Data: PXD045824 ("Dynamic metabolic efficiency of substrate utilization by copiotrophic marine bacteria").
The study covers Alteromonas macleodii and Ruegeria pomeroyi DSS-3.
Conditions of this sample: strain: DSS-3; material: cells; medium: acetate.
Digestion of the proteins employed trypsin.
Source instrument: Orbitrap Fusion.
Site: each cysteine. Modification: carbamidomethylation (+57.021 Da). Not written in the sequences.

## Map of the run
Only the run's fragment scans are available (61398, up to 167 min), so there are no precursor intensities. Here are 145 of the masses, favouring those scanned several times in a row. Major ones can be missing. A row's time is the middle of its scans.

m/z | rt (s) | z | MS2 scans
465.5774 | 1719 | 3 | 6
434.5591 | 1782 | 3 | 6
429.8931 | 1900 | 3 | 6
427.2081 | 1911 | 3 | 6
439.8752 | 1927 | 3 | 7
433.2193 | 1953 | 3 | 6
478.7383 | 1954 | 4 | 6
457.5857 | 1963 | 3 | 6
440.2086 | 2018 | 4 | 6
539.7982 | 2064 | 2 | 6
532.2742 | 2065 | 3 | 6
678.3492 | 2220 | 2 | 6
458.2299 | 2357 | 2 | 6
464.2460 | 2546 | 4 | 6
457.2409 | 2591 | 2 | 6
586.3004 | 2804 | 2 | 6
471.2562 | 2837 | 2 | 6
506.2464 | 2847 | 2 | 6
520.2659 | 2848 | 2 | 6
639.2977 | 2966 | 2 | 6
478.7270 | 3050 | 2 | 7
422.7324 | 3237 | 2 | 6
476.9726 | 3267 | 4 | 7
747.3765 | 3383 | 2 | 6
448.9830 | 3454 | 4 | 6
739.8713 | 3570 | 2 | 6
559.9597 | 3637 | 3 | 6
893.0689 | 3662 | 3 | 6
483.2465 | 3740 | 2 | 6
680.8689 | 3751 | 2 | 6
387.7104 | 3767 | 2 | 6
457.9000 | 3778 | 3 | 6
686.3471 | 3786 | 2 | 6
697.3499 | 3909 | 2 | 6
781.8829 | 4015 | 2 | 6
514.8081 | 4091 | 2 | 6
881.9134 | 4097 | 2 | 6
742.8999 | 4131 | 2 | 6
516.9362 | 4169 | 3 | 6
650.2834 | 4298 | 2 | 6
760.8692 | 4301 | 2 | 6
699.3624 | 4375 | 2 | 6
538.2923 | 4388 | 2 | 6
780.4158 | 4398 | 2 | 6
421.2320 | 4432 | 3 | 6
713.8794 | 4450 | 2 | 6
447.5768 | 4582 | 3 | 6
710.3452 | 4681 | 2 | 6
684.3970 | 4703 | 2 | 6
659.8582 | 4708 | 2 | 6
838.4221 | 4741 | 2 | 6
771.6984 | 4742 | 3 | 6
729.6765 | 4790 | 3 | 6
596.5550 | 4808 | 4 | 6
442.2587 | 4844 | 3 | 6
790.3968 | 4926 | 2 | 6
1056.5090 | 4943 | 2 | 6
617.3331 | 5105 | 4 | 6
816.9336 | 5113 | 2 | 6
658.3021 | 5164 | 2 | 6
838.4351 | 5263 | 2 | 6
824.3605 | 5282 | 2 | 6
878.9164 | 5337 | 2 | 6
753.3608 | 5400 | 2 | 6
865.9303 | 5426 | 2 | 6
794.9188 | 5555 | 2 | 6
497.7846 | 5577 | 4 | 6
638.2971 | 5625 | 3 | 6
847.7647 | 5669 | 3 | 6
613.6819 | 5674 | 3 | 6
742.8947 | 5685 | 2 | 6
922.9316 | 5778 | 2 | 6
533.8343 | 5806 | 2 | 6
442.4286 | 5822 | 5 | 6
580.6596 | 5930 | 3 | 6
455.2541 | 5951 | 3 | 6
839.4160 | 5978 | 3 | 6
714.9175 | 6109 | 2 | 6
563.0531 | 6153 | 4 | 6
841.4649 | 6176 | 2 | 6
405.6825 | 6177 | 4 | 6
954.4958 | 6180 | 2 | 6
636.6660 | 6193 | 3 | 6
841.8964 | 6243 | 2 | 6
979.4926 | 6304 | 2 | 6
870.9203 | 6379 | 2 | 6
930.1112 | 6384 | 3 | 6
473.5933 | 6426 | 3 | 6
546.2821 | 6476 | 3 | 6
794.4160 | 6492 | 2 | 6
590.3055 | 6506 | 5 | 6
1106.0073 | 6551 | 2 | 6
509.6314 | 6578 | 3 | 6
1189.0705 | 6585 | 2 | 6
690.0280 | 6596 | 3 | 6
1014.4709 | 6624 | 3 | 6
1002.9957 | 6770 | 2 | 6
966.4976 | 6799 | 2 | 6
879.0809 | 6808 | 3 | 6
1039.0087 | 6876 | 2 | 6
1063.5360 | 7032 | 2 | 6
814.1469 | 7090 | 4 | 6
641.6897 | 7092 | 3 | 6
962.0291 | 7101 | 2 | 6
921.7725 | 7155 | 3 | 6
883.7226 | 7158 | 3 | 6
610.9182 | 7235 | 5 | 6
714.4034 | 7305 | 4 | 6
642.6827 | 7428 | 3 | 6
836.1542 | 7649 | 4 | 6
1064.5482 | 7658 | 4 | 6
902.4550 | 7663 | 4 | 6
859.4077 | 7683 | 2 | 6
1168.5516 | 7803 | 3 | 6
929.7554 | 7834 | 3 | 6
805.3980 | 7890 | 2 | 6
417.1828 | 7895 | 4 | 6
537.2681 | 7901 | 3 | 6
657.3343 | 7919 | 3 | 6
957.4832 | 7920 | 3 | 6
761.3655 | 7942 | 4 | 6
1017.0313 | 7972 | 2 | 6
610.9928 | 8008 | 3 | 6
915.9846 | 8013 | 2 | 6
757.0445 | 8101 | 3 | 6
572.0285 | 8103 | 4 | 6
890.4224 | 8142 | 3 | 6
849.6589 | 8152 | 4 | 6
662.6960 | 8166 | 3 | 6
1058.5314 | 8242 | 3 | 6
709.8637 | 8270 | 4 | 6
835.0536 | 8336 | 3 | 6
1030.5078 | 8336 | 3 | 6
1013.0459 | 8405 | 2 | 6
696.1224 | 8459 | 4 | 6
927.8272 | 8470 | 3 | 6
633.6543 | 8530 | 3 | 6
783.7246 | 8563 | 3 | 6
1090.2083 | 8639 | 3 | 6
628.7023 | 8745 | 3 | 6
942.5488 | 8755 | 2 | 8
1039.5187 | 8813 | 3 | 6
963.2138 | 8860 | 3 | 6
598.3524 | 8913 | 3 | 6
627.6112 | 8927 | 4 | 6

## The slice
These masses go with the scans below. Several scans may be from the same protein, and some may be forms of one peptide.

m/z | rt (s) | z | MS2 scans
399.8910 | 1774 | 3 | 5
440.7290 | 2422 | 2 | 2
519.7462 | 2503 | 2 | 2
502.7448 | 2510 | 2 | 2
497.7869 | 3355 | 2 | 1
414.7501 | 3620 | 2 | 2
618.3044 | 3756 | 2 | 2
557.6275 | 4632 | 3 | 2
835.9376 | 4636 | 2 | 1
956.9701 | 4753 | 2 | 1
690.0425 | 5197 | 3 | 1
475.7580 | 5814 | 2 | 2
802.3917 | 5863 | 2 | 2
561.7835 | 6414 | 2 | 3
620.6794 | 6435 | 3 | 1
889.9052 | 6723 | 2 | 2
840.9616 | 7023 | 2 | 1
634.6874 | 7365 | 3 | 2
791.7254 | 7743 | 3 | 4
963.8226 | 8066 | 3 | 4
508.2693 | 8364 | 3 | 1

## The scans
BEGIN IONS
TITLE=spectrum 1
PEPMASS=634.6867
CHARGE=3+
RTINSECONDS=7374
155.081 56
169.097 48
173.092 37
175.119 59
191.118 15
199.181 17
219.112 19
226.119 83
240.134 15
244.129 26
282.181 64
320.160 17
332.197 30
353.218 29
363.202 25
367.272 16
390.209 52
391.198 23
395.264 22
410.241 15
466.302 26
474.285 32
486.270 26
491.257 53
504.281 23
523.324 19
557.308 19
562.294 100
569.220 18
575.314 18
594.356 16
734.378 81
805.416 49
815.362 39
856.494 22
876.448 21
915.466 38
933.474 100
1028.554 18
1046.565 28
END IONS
Best candidate: ATAFLAPALIGAATAATGSAR
Match confidence: firm, 99%
Other possibilities: n/a
Protein: Membrane protein, putative (SPO0123, Q5LWS7)
Fragment matches: y1 (175.119); y4 (390.209); y5 (491.257); y6 (562.294); y8 (734.378); y9 (805.416); y10 (876.448); y11 (933.474); y12 (1046.565); b2 (173.092); b3 (244.129); b4 (391.198); b5 (504.281); b6 (575.314); b9 (856.494); y11-18 (915.466); y12-18 (1028.554); b2-18 (155.081); b3-18 (226.119); b5-18 (486.270); b6-18 (557.308); a4 (363.202); int AP (169.097); int AF-28 (191.118); int AF (219.112); int APA (240.134); int LAP (282.181); int TAF (320.160); int AFL (332.197); int LAPA (353.218); int PALI (395.264); int PALIGA (523.324)

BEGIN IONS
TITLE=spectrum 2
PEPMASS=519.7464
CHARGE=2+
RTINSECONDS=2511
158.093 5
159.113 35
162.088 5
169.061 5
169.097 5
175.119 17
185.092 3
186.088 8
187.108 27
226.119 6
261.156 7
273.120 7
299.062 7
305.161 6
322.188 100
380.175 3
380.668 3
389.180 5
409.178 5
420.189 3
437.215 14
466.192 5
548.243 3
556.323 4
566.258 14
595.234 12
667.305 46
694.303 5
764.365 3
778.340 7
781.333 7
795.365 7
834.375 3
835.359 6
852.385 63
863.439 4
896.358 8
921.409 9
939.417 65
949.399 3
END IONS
Best candidate: VSGQTEDFR
Match confidence: firm, 99%
Other possibilities: n/a
Protein: DUF2155 domain-containing protein (SPO1008, Q5LUP5)
Fragment matches: y1 (175.119); y2 (322.188); y3 (437.215); y4 (566.258); y5 (667.305); y6 (795.365); y7 (852.385); y8 (939.417); b2 (187.108); y1-17 (158.093); y2-17 (305.161); y3-17 (420.189); y4-18 (548.243); y6-17 (778.340); y6-18^2 (389.180); y7-18 (834.375); y7-17 (835.359); y8-18 (921.409); b2-18 (169.097); b3-18 (226.119); a2 (159.113); int GQ (186.088); int SGQ (273.120)

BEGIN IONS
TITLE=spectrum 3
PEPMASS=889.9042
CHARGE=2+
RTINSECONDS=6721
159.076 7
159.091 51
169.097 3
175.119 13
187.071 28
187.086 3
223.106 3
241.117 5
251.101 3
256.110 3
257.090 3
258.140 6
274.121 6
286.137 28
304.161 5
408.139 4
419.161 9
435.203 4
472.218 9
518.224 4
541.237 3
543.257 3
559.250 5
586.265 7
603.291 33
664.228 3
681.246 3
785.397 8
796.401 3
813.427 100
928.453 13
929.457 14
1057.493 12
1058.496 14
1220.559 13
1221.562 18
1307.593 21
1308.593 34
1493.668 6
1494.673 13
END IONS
Best candidate: DAVWSYEDPLPAMER
Match confidence: firm, 99%
Other possibilities: n/a
Protein: DUF427 domain-containing protein (SPO2858, Q5LPJ0)
Fragment matches: y1 (175.119); y2 (304.161); y3 (435.203); y5 (603.291); y7 (813.427); y8 (928.453); y9 (1057.493); y10 (1220.559); y11 (1307.593); y12 (1493.668); b2 (187.071); b3 (286.137); b4 (472.218); b5 (559.250); y5-17 (586.265); y7-17 (796.401); b5-18 (541.237); a2 (159.076); int PA (169.097); int SY-28 (223.106); int SY (251.101); int WS (274.121); int YED (408.139); imm W (159.091); y8 13C (929.457); y9 13C (1058.496); y10 13C (1221.562)

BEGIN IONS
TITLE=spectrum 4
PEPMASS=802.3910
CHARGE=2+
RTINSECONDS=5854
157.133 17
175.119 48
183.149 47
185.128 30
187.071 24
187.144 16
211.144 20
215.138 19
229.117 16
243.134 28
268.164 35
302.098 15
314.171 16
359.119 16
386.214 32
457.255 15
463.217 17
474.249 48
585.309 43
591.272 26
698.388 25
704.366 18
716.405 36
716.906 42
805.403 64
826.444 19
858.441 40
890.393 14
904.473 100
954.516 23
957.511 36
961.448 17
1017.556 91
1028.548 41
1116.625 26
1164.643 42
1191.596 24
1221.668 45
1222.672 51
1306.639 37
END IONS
Best candidate: GEGDEVIVTLSEAER
Match confidence: firm, 98%
Other possibilities: n/a
Protein: Protein translocase subunit SecD (secD, Q5LR11)
Fragment matches: y1 (175.119); y5 (591.272); y7 (805.403); y8 (904.473); y9 (1017.556); y10 (1116.625); b2 (187.071); b4 (359.119); int EGD (302.098)

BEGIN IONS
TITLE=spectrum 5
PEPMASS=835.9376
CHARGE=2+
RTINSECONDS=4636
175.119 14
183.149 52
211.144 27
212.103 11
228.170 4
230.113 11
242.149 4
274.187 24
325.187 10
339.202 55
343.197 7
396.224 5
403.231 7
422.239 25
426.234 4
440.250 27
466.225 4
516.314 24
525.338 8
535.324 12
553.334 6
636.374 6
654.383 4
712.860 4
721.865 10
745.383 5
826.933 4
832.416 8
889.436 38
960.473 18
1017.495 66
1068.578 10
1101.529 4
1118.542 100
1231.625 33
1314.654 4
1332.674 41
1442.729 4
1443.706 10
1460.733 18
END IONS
Best candidate: PIQTLTGAGSNDIEVR
Match confidence: firm, 99%
Other possibilities: n/a
Protein: Protein translocase subunit SecD (secD, Q5LR11)
Fragment matches: y1 (175.119); y2 (274.187); y3 (403.231); y4 (516.314); y6 (745.383); y7 (832.416); y8 (889.436); y9 (960.473); y10 (1017.495); y11 (1118.542); y12 (1231.625); y13 (1332.674); y14 (1460.733); b2 (211.144); b3 (339.202); b4 (440.250); b5 (553.334); b6 (654.383); y13-18 (1314.654); y14-18 (1442.729); y14-17 (1443.706); y14-18^2 (721.865); b4-18 (422.239); b5-18 (535.324); b6-18 (636.374); a2 (183.149); a5 (525.338); parent-18^2 (826.933); int QT-18 (212.103); int QT (230.113); int IQ (242.149); int IQT-18 (325.187); int IQT (343.197)

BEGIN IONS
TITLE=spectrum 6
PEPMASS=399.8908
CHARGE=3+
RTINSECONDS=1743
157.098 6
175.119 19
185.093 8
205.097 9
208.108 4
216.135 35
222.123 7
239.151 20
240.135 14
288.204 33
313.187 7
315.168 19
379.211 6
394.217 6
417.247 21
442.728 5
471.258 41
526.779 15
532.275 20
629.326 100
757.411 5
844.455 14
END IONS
Best candidate: KQPSKPDEIR
Match confidence: firm, 99%
Other possibilities: n/a
Protein: Protein translocase subunit SecD (secD, Q5LR11)
Fragment matches: y1 (175.119); y2 (288.204); y3 (417.247); y4 (532.275); y5 (629.326); y5^2 (315.168); y6^2 (379.211); y7 (844.455); y8^2 (471.258); y9-17^2 (526.779); b2-18 (239.151); b2-17 (240.135); parent-17^3 (394.217); int PS-28 (157.098); int PS (185.093); int SK (216.135); int PSK (313.187)

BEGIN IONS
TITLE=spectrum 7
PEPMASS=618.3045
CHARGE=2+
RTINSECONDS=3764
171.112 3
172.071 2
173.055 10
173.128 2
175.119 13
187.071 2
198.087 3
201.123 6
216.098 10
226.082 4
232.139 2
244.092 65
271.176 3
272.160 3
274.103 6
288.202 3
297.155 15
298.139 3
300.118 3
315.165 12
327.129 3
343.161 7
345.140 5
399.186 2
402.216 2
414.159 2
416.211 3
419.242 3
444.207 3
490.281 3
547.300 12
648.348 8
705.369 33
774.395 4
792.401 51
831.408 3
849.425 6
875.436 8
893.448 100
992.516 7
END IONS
Best candidate: GDAVTSGTGAMLR
Match confidence: firm, 99%
Other possibilities: n/a
Protein: DUF2155 domain-containing protein (SPO1008, Q5LUP5)
Fragment matches: y1 (175.119); y2 (288.202); y3 (419.242); y4 (490.281); y5 (547.300); y6 (648.348); y7 (705.369); y8 (792.401); y9 (893.448); y10 (992.516); b2 (173.055); b3 (244.092); b4 (343.161); b5 (444.207); y2-17 (271.176); y3-17 (402.216); y8-18 (774.395); y9-18 (875.436); b3-18 (226.082); a3 (216.098); a4 (315.165); a5 (416.211); int AV (171.112); int VT-28 (173.128); int DA (187.071); int VT (201.123); int AVT (272.160)

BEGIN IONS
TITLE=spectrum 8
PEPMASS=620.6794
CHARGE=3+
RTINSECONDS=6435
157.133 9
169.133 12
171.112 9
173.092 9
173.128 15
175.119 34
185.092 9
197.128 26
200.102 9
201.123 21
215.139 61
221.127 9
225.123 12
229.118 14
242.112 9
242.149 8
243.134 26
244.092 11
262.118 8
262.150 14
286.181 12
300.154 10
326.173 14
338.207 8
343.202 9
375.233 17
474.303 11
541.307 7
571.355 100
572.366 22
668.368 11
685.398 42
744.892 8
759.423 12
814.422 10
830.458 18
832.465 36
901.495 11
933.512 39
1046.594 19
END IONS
Best candidate: EIIGTTAQLTFNPVISR
Match confidence: firm, 99%
Other possibilities: n/a
Protein: Protein translocase subunit SecD (secD, Q5LR11)
Fragment matches: y1 (175.119); y2 (262.150); y3 (375.233); y4 (474.303); y5 (571.355); y5^2 (286.181); y6 (685.398); y6^2 (343.202); y7 (832.465); y8 (933.512); y9 (1046.594); b2 (243.134); b8 (814.422); b2-18 (225.123); b3-18 (338.207); a2 (215.139); int PV-28 (169.133); int IG (171.112); int TA (173.092); int IS-28 (173.128); int PV (197.128); int AQ (200.102); int IS (201.123); int QL (242.149); int FN (262.118)

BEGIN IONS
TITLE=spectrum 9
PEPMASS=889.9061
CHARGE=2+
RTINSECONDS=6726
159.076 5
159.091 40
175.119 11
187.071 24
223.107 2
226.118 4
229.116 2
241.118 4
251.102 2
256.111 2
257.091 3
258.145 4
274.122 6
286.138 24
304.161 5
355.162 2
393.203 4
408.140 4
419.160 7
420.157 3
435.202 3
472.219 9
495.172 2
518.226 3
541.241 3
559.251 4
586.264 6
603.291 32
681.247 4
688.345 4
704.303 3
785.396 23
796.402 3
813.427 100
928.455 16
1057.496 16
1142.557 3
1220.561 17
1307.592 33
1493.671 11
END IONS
Same precursor as scan 3 and at about the same time. The peaks in common include that scan's y3, y5, y7, y8, y9, y10, y11 and y12.
Best candidate: DAVWSYEDPLPAMER
Match confidence: firm, 99%
Other possibilities: n/a
Protein: DUF427 domain-containing protein (SPO2858, Q5LPJ0)
Fragment matches: y1 (175.119); y2 (304.161); y3 (435.202); y5 (603.291); y7 (813.427); y8 (928.455); y9 (1057.496); y10 (1220.561); y11 (1307.592); y12 (1493.671); b2 (187.071); b3 (286.138); b4 (472.219); b5 (559.251); y5-17 (586.264); y7-17 (796.402); b5-18 (541.241); b6-18 (704.303); a2 (159.076); a3 (258.145); int SY-28 (223.107); int SY (251.102); int YED (408.140); int SYED (495.172); imm W (159.091)

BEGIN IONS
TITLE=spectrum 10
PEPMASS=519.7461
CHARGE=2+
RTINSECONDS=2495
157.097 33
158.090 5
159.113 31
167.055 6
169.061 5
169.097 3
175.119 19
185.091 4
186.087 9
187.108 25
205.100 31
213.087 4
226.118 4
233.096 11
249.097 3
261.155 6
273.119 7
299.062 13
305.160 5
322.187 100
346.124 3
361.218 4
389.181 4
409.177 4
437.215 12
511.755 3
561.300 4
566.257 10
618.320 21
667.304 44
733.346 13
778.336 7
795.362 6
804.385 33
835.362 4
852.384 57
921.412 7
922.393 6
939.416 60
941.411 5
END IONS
Same precursor as scan 2 and at about the same time. Recurring here: that scan's y1, y2, y3, y4, y5, y6, y7 and y8.
Best candidate: VSGQTEDFR
Match confidence: firm, 99%
Other possibilities: n/a
Protein: DUF2155 domain-containing protein (SPO1008, Q5LUP5)
Fragment matches: y1 (175.119); y2 (322.187); y3 (437.215); y4 (566.257); y5 (667.304); y6 (795.362); y7 (852.384); y8 (939.416); b2 (187.108); y1-17 (158.090); y2-17 (305.160); y6-17 (778.336); y6-18^2 (389.181); y7-17 (835.362); y8-18 (921.412); y8-17 (922.393); b2-18 (169.097); b3-18 (226.118); a2 (159.113); int GQ (186.087); int SGQ (273.119); int TED (346.124)
Probable co-eluting peptide: TMADGAESVR [z=2] - b2 (233.096); y3 (361.218); y5 (561.300); y6 (618.320); y7 (733.346); y8 (804.385)

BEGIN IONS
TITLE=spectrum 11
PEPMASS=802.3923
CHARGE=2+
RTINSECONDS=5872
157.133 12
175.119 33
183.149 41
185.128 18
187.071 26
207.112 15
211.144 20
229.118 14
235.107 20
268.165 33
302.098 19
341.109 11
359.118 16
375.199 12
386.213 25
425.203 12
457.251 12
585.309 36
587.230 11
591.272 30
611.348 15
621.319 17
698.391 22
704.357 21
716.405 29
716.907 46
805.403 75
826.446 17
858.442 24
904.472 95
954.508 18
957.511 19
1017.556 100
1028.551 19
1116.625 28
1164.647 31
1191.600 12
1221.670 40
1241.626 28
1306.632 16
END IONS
Same precursor as scan 4 and at about the same time. Recurring here: scan 4's b2, b4, y1, y5, y7, y8, y9 and y10.
Best candidate: GEGDEVIVTLSEAER
Match confidence: firm, 99%
Other possibilities: n/a
Protein: Protein translocase subunit SecD (secD, Q5LR11)
Fragment matches: y1 (175.119); y3 (375.199); y5 (591.272); y6 (704.357); y7 (805.403); y8 (904.472); y9 (1017.556); y10 (1116.625); b2 (187.071); b4 (359.118); b6 (587.230); b4-18 (341.109); int EV (229.118); int EGD (302.098)

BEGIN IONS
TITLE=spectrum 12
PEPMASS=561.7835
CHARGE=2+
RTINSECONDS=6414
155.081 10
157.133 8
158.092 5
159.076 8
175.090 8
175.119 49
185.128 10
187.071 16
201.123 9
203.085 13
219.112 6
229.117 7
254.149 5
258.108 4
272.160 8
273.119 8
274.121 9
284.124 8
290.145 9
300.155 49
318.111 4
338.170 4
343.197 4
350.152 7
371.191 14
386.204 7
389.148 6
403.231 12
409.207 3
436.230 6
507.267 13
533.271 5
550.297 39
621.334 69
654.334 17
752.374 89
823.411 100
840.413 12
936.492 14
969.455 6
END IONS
Best candidate: ADIAMAFLDR
Match confidence: firm, 99%
Other possibilities: n/a
Protein: DUF427 domain-containing protein (SPO2858, Q5LPJ0)
Fragment matches: y1 (175.119); y2 (290.145); y3 (403.231); y4 (550.297); y5 (621.334); y6 (752.374); y7 (823.411); y8 (936.492); b2 (187.071); b3 (300.155); b4 (371.191); y1-17 (158.092); y2-17 (273.119); y3-17 (386.204); y4-17 (533.271); a2 (159.076); a3 (272.160); a4 (343.197); int IA-28 (157.133); int AM-28 (175.090); int IA (185.128); int DI-28 (201.123); int AM (203.085); int AF (219.112); int DI (229.117); int AMA (274.121); int MAF (350.152)

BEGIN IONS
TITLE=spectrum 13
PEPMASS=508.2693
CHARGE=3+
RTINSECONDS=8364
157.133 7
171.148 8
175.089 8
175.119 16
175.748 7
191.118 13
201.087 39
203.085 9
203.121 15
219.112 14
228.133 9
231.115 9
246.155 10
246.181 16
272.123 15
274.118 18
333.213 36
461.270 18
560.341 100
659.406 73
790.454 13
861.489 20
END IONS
Best candidate: GSFAEAVAMVVQSVK
Match confidence: firm, 99%
Other possibilities: n/a
Protein: Membrane protein, putative (SPO0123, Q5LWS7)
Fragment matches: y2 (246.181); y3 (333.213); y4 (461.270); y5 (560.341); y6 (659.406); y7 (790.454); y8 (861.489); b3-18 (274.118); int AM-28 (175.089); int FA-28 (191.118); int AE (201.087); int AM (203.085); int MV-28 (203.121); int FA (219.112); int VQ (228.133); int MV (231.115); int AEA (272.123)

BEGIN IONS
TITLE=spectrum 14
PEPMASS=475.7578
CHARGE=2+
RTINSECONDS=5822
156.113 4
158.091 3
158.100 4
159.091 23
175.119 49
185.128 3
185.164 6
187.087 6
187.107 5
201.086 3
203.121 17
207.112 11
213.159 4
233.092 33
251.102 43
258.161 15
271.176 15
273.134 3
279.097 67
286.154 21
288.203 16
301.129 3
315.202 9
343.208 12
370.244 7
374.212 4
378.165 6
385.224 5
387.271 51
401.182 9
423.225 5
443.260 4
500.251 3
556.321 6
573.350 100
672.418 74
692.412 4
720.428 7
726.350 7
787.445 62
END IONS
Best candidate: YDVWVIR
Match confidence: firm, 99%
Other possibilities: n/a
Protein: DUF2155 domain-containing protein (SPO1008, Q5LUP5)
Fragment matches: y1 (175.119); y2 (288.203); y3 (387.271); y4 (573.350); y5 (672.418); y6 (787.445); b2 (279.097); b3 (378.165); y1-17 (158.091); y2-17 (271.176); y3-17 (370.244); y4-17 (556.321); y6-18^2 (385.224); a2 (251.102); int VI-28 (185.164); int VI (213.159); int VW-28 (258.161); int VW (286.154); int DVW (401.182); int DVWV (500.251); imm W (159.091)

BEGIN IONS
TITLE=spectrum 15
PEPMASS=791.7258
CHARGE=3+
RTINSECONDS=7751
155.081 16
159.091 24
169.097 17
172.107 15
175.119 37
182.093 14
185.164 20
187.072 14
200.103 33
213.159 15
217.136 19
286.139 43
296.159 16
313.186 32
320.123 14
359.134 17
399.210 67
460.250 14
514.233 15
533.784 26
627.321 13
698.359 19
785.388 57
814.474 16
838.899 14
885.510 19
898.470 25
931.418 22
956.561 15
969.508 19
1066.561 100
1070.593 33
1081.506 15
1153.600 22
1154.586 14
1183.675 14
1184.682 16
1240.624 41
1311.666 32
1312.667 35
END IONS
Best candidate: QAIFDGWMIASSPALSALDHSR
Match confidence: firm, 99%
Other possibilities: n/a
Protein: DUF2155 domain-containing protein (SPO1008, Q5LUP5)
Fragment matches: y1 (175.119); y3 (399.210); y4 (514.233); y5 (627.321); y6 (698.359); y7 (785.388); y8 (898.470); y9 (969.508); y10 (1066.561); y10^2 (533.784); y11 (1153.600); y12 (1240.624); y13 (1311.666); b2 (200.103); b3 (313.186); b4 (460.250); b2-18 (182.093); b3-17 (296.159); b8-18 (931.418); a2 (172.107); int PA (169.097); int FDG (320.123); int DGW (359.134); imm W (159.091); y13 13C (1312.667)

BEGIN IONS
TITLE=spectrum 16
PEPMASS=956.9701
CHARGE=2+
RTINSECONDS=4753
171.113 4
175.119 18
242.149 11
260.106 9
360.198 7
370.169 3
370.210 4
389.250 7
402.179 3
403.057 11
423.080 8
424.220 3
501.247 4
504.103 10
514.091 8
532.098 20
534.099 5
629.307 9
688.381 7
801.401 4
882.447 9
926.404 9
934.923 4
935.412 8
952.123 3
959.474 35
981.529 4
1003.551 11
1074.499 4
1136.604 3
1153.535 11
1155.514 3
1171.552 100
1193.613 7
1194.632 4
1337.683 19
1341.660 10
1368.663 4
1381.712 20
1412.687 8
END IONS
Best candidate: unknown
A peptide near this m/z would explain some peaks: VAAMQAGIPNGTPAMNVNR [z=2] - b2 (171.113); y1 (175.119); b3 (242.149); b5 (501.247); b7 (629.307); y7 (801.401); y9 (959.474)

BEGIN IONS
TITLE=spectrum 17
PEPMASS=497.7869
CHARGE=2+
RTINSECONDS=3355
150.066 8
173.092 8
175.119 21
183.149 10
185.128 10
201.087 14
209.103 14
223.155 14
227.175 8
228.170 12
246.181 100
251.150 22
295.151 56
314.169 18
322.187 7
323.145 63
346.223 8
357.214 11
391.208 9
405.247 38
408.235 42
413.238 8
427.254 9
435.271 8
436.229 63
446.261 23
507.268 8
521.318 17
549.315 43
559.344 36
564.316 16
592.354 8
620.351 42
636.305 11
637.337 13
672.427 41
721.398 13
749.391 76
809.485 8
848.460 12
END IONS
Best candidate: GGAHLLAEVK
Match confidence: firm, 99%
Other possibilities: n/a
Protein: Protein translocase subunit SecD (secD, Q5LR11)
Fragment matches: y2 (246.181); y4 (446.261); y5 (559.344); y6 (672.427); y7 (809.485); y7^2 (405.247); b4 (323.145); b5 (436.229); b6 (549.315); b7 (620.351); b8 (749.391); b9 (848.460); y2-18 (228.170); y3-18 (357.214); a4 (295.151); a5 (408.235); a6 (521.318); a7 (592.354); a8 (721.398); int AE-28 (173.092); int LA (185.128); int AE (201.087); int AH (209.103); int HL-28 (223.155); int LL (227.175); int HL (251.150); int LAE (314.169); int AHL (322.187); int LAEV (413.238); int LLAE (427.254); int AHLL (435.271)

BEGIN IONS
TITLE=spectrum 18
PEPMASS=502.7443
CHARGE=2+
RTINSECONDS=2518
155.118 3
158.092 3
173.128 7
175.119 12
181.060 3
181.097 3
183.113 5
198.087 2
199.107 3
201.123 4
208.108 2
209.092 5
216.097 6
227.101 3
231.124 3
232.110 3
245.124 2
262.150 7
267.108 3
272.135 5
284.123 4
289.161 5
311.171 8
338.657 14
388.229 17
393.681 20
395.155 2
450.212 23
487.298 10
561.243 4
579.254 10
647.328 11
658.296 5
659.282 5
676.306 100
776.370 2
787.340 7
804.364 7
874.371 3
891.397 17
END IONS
Best candidate: ISQPEGMSR
Match confidence: firm, 99%
Other possibilities: n/a
Protein: Protein translocase subunit SecD (secD, Q5LR11)
Fragment matches: y1 (175.119); y2 (262.150); y4 (450.212); y5 (579.254); y6 (676.306); y6^2 (338.657); y7 (804.364); y8 (891.397); b2 (201.123); y1-17 (158.092); y2-17 (245.124); y5-18 (561.243); y6-18 (658.296); y6-17 (659.282); y7-17 (787.340); y7-18^2 (393.681); y8-17 (874.371); b2-18 (183.113); b3-18 (311.171); a2 (173.128); int SQ-18 (198.087); int PE-28 (199.107); int PE-18 (209.092); int SQ (216.097); int PE (227.101); int PEG (284.123)
Probable co-eluting peptide: FKHENAECVVNR [z=3] - y2 (289.161); y3 (388.229); y4 (487.298); y5 (647.328); y6 (776.370)

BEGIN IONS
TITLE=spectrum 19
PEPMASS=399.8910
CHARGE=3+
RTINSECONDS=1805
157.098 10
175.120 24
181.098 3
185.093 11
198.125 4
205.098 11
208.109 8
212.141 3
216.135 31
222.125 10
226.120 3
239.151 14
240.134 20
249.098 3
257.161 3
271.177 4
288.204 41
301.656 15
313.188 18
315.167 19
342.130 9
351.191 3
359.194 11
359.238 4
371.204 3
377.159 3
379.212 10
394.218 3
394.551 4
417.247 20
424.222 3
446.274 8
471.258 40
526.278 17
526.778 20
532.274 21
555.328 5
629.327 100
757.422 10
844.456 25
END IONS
The same precursor as scan 6. The peaks in common include that scan's y2, y3, y4, y5, y5^2, y6^2, y7 and y8^2.
Best candidate: KQPSKPDEIR
Match confidence: firm, 99%
Other possibilities: n/a
Protein: Protein translocase subunit SecD (secD, Q5LR11)
Fragment matches: y1 (175.120); y2 (288.204); y3 (417.247); y4 (532.274); y5 (629.327); y5^2 (315.167); y6 (757.422); y6^2 (379.212); y7 (844.456); y8^2 (471.258); b2 (257.161); y2-17 (271.177); y9-18^2 (526.278); y9-17^2 (526.778); b2-18 (239.151); b2-17 (240.134); b4-17 (424.222); parent-17^3 (394.218); int PS-28 (157.098); int PS (185.093); int QP-28 (198.125); int SK (216.135); int QP (226.120); int PSK (313.188); int PDE (342.130); parent-17^3 13C (394.551)

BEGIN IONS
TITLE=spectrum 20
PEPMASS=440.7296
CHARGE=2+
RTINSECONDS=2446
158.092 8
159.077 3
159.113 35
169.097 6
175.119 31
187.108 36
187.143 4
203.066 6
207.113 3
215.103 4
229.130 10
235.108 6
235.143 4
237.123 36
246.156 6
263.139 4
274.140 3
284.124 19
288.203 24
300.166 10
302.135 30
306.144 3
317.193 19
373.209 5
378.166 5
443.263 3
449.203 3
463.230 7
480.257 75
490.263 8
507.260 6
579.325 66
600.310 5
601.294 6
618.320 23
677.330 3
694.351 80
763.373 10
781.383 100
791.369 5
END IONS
Best candidate: VSDVYAAR
Match confidence: firm, 99%
Other possibilities: n/a
Protein: Protein translocase subunit SecD (secD, Q5LR11)
Fragment matches: y1 (175.119); y2 (246.156); y3 (317.193); y4 (480.257); y5 (579.325); y6 (694.351); y7 (781.383); b2 (187.108); b3 (302.135); y1-17 (158.092); y2-17 (229.130); y3-17 (300.166); y4-17 (463.230); y6-17 (677.330); y7-18 (763.373); b2-18 (169.097); b3-18 (284.124); a2 (159.113); a3 (274.140); int SD (203.066); int YA-28 (207.113); int DV (215.103); int YA (235.108); int VY-28 (235.143); int VY (263.139); int YAA (306.144); int DVY (378.166); int DVYA (449.203)

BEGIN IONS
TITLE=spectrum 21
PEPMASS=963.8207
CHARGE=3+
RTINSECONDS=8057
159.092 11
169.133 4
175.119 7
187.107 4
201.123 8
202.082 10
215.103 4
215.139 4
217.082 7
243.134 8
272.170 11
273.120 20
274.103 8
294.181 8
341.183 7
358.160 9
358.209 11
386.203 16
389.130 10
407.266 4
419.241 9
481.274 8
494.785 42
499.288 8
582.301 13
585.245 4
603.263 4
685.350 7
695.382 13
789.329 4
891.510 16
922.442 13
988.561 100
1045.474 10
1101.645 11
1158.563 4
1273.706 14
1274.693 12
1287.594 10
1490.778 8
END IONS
Best candidate: SGGAILGESSDALELSEGDLPPVIYFPR
Match confidence: firm, 99%
Other possibilities: n/a
Protein: DUF427 domain-containing protein (SPO2858, Q5LPJ0)
Fragment matches: y1 (175.119); y2 (272.170); y3 (419.241); y4 (582.301); y5 (695.382); y7 (891.510); y8 (988.561); y8^2 (494.785); y9 (1101.645); b3 (202.082); b4 (273.120); b5 (386.203); b6 (499.288); b8 (685.350); b12 (1045.474); b13 (1158.563); b14 (1287.594); b6-18 (481.274); a5 (358.209); int LS (201.123); int LE-28 (215.139); int ES (217.082); int LE (243.134); int GES (274.103); int PPV (294.181); int SEGD (389.130); int LPPV (407.266)

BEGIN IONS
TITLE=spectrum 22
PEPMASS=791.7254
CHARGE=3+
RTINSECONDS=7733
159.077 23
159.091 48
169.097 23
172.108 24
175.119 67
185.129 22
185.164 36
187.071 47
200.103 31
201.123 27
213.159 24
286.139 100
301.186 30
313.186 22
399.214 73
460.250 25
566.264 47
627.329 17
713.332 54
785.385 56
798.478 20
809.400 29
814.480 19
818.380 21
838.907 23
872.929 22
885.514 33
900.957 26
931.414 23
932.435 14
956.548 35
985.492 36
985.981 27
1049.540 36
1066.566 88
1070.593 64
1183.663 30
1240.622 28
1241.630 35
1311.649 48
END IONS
Same precursor as scan 15 and at about the same time. The peaks in common include that scan's b4, y1, y3, y5, y7, y10, y12 and y13.
Best candidate: QAIFDGWMIASSPALSALDHSR
Match confidence: firm, 99%
Other possibilities: n/a
Protein: DUF2155 domain-containing protein (SPO1008, Q5LUP5)
Fragment matches: y1 (175.119); y3 (399.214); y5 (627.329); y7 (785.385); y10 (1066.566); y12 (1240.622); y13 (1311.649); b2 (200.103); b3 (313.186); b4 (460.250); b7 (818.380); y10-17 (1049.540); b8-18 (931.414); a2 (172.108); int AS (159.077); int PA (169.097); int AI (185.129); int LS (201.123); imm W (159.091); y12 13C (1241.630)

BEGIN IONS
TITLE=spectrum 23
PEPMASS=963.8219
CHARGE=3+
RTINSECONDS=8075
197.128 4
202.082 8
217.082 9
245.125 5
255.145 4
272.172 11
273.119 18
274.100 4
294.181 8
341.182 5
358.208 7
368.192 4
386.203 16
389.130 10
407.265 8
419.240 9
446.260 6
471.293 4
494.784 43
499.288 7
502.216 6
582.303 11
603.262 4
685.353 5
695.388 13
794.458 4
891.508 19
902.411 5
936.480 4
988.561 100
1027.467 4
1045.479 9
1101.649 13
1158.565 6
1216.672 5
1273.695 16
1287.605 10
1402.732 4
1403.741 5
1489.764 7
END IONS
Same precursor as scan 21 and at about the same time. The peaks in common include scan 21's y2, y3, y4, y5, y7, y8, y8^2 and y9.
Best candidate: SGGAILGESSDALELSEGDLPPVIYFPR
Match confidence: firm, 99%
Other possibilities: n/a
Protein: DUF427 domain-containing protein (SPO2858, Q5LPJ0)
Fragment matches: y2 (272.172); y3 (419.240); y4 (582.303); y5 (695.388); y6 (794.458); y7 (891.508); y7^2 (446.260); y8 (988.561); y8^2 (494.784); y9 (1101.649); y10 (1216.672); y11 (1273.695); y12 (1402.732); y13 (1489.764); b3 (202.082); b4 (273.119); b5 (386.203); b6 (499.288); b8 (685.353); b12 (1045.479); b13 (1158.565); b14 (1287.605); y2-17 (255.145); b5-18 (368.192); b12-18 (1027.467); a4 (245.125); a5 (358.208); a6 (471.293); int PV (197.128); int ES (217.082); int PPV (294.181); int SEGD (389.130); int LPPV (407.265); y12 13C (1403.741)

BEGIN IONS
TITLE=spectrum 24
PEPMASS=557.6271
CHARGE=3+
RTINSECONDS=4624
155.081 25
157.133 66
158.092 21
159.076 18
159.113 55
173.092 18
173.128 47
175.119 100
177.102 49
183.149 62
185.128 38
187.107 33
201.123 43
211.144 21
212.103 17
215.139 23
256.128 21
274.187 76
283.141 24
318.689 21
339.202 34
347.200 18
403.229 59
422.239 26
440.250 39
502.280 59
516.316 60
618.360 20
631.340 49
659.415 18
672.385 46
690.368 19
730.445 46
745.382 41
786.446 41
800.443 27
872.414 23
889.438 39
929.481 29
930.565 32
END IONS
The same neutral mass as scan 5, at another charge and at about the same time. Recurring here: that scan's b3, b4, y1, y2, y3, y4, y6 and y8.
Best candidate: PIQTLTGAGSNDIEVR
Match confidence: firm, 99%
Other possibilities: n/a
Protein: Protein translocase subunit SecD (secD, Q5LR11)
Fragment matches: y1 (175.119); y2 (274.187); y3 (403.229); y4 (516.316); y5 (631.340); y6 (745.382); y8 (889.438); b2 (211.144); b3 (339.202); b4 (440.250); y1-17 (158.092); y8-17 (872.414); b4-18 (422.239); a2 (183.149); int TG (159.076); int TL (215.139)

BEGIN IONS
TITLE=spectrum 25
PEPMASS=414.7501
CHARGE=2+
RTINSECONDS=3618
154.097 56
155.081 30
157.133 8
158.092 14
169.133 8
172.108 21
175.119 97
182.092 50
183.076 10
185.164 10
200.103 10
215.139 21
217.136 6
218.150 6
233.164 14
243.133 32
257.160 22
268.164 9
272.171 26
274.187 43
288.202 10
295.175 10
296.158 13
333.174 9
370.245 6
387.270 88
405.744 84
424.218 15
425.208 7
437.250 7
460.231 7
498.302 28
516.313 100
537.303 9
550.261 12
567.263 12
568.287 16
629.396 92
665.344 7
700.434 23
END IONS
Best candidate: QALEIVR
Match confidence: firm, 99%
Other possibilities: n/a
Protein: Protein translocase subunit SecD (secD, Q5LR11)
Fragment matches: y1 (175.119); y2 (274.187); y3 (387.270); y4 (516.313); y5 (629.396); y6 (700.434); b2 (200.103); y1-17 (158.092); y2-17 (257.160); y3-17 (370.245); y4-18 (498.302); b2-18 (182.092); b2-17 (183.076); b3-18 (295.175); b3-17 (296.158); b4-18 (424.218); b5-18 (537.303); a2 (172.108); parent-18^2 (405.744); int LE-28 (215.139); int LE (243.133)

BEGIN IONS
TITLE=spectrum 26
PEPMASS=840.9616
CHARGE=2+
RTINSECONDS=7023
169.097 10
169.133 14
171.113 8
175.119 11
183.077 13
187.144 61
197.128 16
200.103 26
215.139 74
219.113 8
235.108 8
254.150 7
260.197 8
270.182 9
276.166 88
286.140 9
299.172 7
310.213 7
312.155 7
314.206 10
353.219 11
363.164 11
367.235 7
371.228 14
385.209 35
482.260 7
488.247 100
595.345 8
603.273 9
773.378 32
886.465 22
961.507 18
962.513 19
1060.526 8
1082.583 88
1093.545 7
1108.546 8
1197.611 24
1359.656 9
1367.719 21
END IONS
Best candidate: TLVGLDPVLGLDPDTR
Match confidence: firm, 99%
Other possibilities: n/a
Protein: Membrane protein, putative (SPO0123, Q5LWS7)
Fragment matches: y1 (175.119); y2 (276.166); y4 (488.247); y5 (603.273); y7 (773.378); y8 (886.465); y10 (1082.583); y11 (1197.611); y13 (1367.719); b2 (215.139); b3 (314.206); b4 (371.228); b2-18 (197.128); b4-18 (353.219); a2 (187.144); int GL (171.113); int LVG (270.182); int GLD (286.140); int PVL (310.213); int DPV (312.155); int PVLG (367.235); int VGLD (385.209); int PVLGLD (595.345)

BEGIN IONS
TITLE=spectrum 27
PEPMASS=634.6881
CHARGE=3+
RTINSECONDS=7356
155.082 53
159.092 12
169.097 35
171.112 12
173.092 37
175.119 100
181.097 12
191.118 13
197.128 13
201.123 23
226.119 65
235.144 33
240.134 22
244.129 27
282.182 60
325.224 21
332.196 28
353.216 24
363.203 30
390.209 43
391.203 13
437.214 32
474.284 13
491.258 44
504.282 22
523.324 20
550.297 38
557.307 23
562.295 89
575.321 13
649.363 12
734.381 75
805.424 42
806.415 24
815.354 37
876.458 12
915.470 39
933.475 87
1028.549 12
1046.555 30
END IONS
Same precursor as scan 1 and at about the same time. The peaks in common include that scan's y4, y5, y6, y8, y9, y10, y11 and y12.
Best candidate: ATAFLAPALIGAATAATGSAR
Match confidence: firm, 99%
Other possibilities: n/a
Protein: Membrane protein, putative (SPO0123, Q5LWS7)
Fragment matches: y1 (175.119); y4 (390.209); y5 (491.258); y6 (562.295); y8 (734.381); y9 (805.424); y10 (876.458); y11 (933.475); y12 (1046.555); b2 (173.092); b3 (244.129); b4 (391.203); b5 (504.282); b6 (575.321); y11-18 (915.470); y12-18 (1028.549); b2-18 (155.082); b3-18 (226.119); b6-18 (557.307); a4 (363.203); int AP (169.097); int IG (171.112); int APA (240.134); int LAP (282.182); int AFL (332.196); int LAPA (353.216); int PALIGA (523.324)

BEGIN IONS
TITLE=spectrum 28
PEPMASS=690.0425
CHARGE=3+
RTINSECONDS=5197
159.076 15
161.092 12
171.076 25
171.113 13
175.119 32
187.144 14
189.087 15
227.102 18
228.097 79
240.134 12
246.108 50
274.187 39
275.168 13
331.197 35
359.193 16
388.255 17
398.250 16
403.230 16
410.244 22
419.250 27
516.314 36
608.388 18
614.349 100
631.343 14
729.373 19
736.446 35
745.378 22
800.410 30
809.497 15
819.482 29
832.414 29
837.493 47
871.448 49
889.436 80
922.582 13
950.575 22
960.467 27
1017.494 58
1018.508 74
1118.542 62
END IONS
Relative to scan 5, the neutral mass is about 397.25 Da heavier. Shared peaks include that scan's y3, y4, y6, y7, y8, y9, y10 and y11. Moved by the same mass: that scan's b2 to 608.388 (b6 here), b3 to 736.446 (b7 here), b4 to 837.493 (b8 here), b5 to 950.575 (b9 here).
Best candidate: GLARPIQTLTGAGSNDIEVR
Match confidence: firm, 99%
Other possibilities: n/a
Protein: Protein translocase subunit SecD (secD, Q5LR11)
Fragment matches: y1 (175.119); y2 (274.187); y3 (403.230); y4 (516.314); y5 (631.343); y6 (745.378); y7 (832.414); y8 (889.436); y9 (960.467); y10 (1017.494); y11 (1118.542); b2 (171.113); b4 (398.250); b6 (608.388); b7 (736.446); b8 (837.493); b8^2 (419.250); b9 (950.575); b8-18 (819.482); b8-18^2 (410.244); a8 (809.497); a9 (922.582); int TG (159.076)
Probable co-eluting peptide: STGLFAADPELQK [z=2] - b2 (189.087); b3 (246.108); b4 (359.193); y3 (388.255); y5 (614.349); y6 (729.373); y7 (800.410); y8 (871.448)

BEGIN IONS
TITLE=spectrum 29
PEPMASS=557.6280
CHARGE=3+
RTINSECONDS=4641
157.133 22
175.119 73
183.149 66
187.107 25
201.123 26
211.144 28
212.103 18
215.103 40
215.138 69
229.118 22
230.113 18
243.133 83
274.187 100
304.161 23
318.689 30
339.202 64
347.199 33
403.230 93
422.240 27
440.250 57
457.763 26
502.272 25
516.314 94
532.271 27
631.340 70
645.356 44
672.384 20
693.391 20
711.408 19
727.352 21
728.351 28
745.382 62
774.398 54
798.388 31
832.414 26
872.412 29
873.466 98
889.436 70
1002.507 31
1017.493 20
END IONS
The same neutral mass as scan 5, at another charge and at about the same time. Shared peaks include scan 5's y1, y2, y3, y4, y6, y7, y8 and y10.
Best candidate: PIQTLTGAGSNDIEVR
Match confidence: firm, 99%
Other possibilities: n/a
Protein: Protein translocase subunit SecD (secD, Q5LR11)
Fragment matches: y1 (175.119); y2 (274.187); y3 (403.230); y4 (516.314); y5 (631.340); y6 (745.382); y7 (832.414); y8 (889.436); y10 (1017.493); b2 (211.144); b3 (339.202); b4 (440.250); b7 (711.408); y6-17 (728.351); y8-17 (872.412); b4-18 (422.240); b7-18 (693.391); a2 (183.149); int DI-28 (201.123); int QT-18 (212.103); int TL (215.138); int DI (229.118); int QT (230.113); int IE (243.133)

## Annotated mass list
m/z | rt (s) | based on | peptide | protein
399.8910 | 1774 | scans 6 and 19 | KQPSKPDEIR | secD
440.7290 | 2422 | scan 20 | VSDVYAAR | secD
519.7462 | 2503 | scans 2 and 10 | VSGQTEDFR | DUF2155 domain-containing protein (Q5LUP5)
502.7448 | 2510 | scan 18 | ISQPEGMSR | secD
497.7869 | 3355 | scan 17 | GGAHLLAEVK | secD
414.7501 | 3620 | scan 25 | QALEIVR | secD
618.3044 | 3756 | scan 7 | GDAVTSGTGAMLR | DUF2155 domain-containing protein (Q5LUP5)
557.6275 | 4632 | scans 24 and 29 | PIQTLTGAGSNDIEVR | secD
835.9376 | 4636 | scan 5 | PIQTLTGAGSNDIEVR | secD
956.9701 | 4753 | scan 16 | not assigned | -
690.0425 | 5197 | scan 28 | GLARPIQTLTGAGSNDIEVR | secD
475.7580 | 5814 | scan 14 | YDVWVIR | DUF2155 domain-containing protein (Q5LUP5)
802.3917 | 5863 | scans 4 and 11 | GEGDEVIVTLSEAER | secD
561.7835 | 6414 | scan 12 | ADIAMAFLDR | DUF427 domain-containing protein (Q5LPJ0)
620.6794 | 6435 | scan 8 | EIIGTTAQLTFNPVISR | secD
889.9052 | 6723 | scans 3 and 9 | DAVWSYEDPLPAMER | DUF427 domain-containing protein (Q5LPJ0)
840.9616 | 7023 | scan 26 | TLVGLDPVLGLDPDTR | Membrane protein, putative (Q5LWS7)
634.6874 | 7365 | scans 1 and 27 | ATAFLAPALIGAATAATGSAR | Membrane protein, putative (Q5LWS7)
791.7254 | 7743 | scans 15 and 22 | QAIFDGWMIASSPALSALDHSR | DUF2155 domain-containing protein (Q5LUP5)
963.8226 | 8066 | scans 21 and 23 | SGGAILGESSDALELSEGDLPPVIYFPR | DUF427 domain-containing protein (Q5LPJ0)
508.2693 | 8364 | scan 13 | GSFAEAVAMVVQSVK | Membrane protein, putative (Q5LWS7)

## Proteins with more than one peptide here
- Scans 1, 13, 26 and 27: 3 peptides of Membrane protein, putative (SPO0123, Q5LWS7). These scans cover residues 186-201, 236-250 and 407-427 of its 454 residues.
- Scans 2, 7, 10, 14, 15 and 22: 4 peptides of DUF2155 domain-containing protein (SPO1008, Q5LUP5). These scans cover residues 19-31, 36-44 and 87-115 of its 119 residues.
- Scans 3, 9, 12, 21 and 23: 3 peptides of DUF427 domain-containing protein (SPO2858, Q5LPJ0). These scans cover residues 18-55 and 82-96 of its 114 residues.
- Scans 4, 5, 6, 8, 11, 17, 18, 19, 20, 24, 25, 28 and 29: 9 peptides of Protein translocase subunit SecD (secD, Q5LR11). These scans cover residues 75-92, 116-125, 128-136, 143-177, 187-193 and 229-245 of its 553 residues.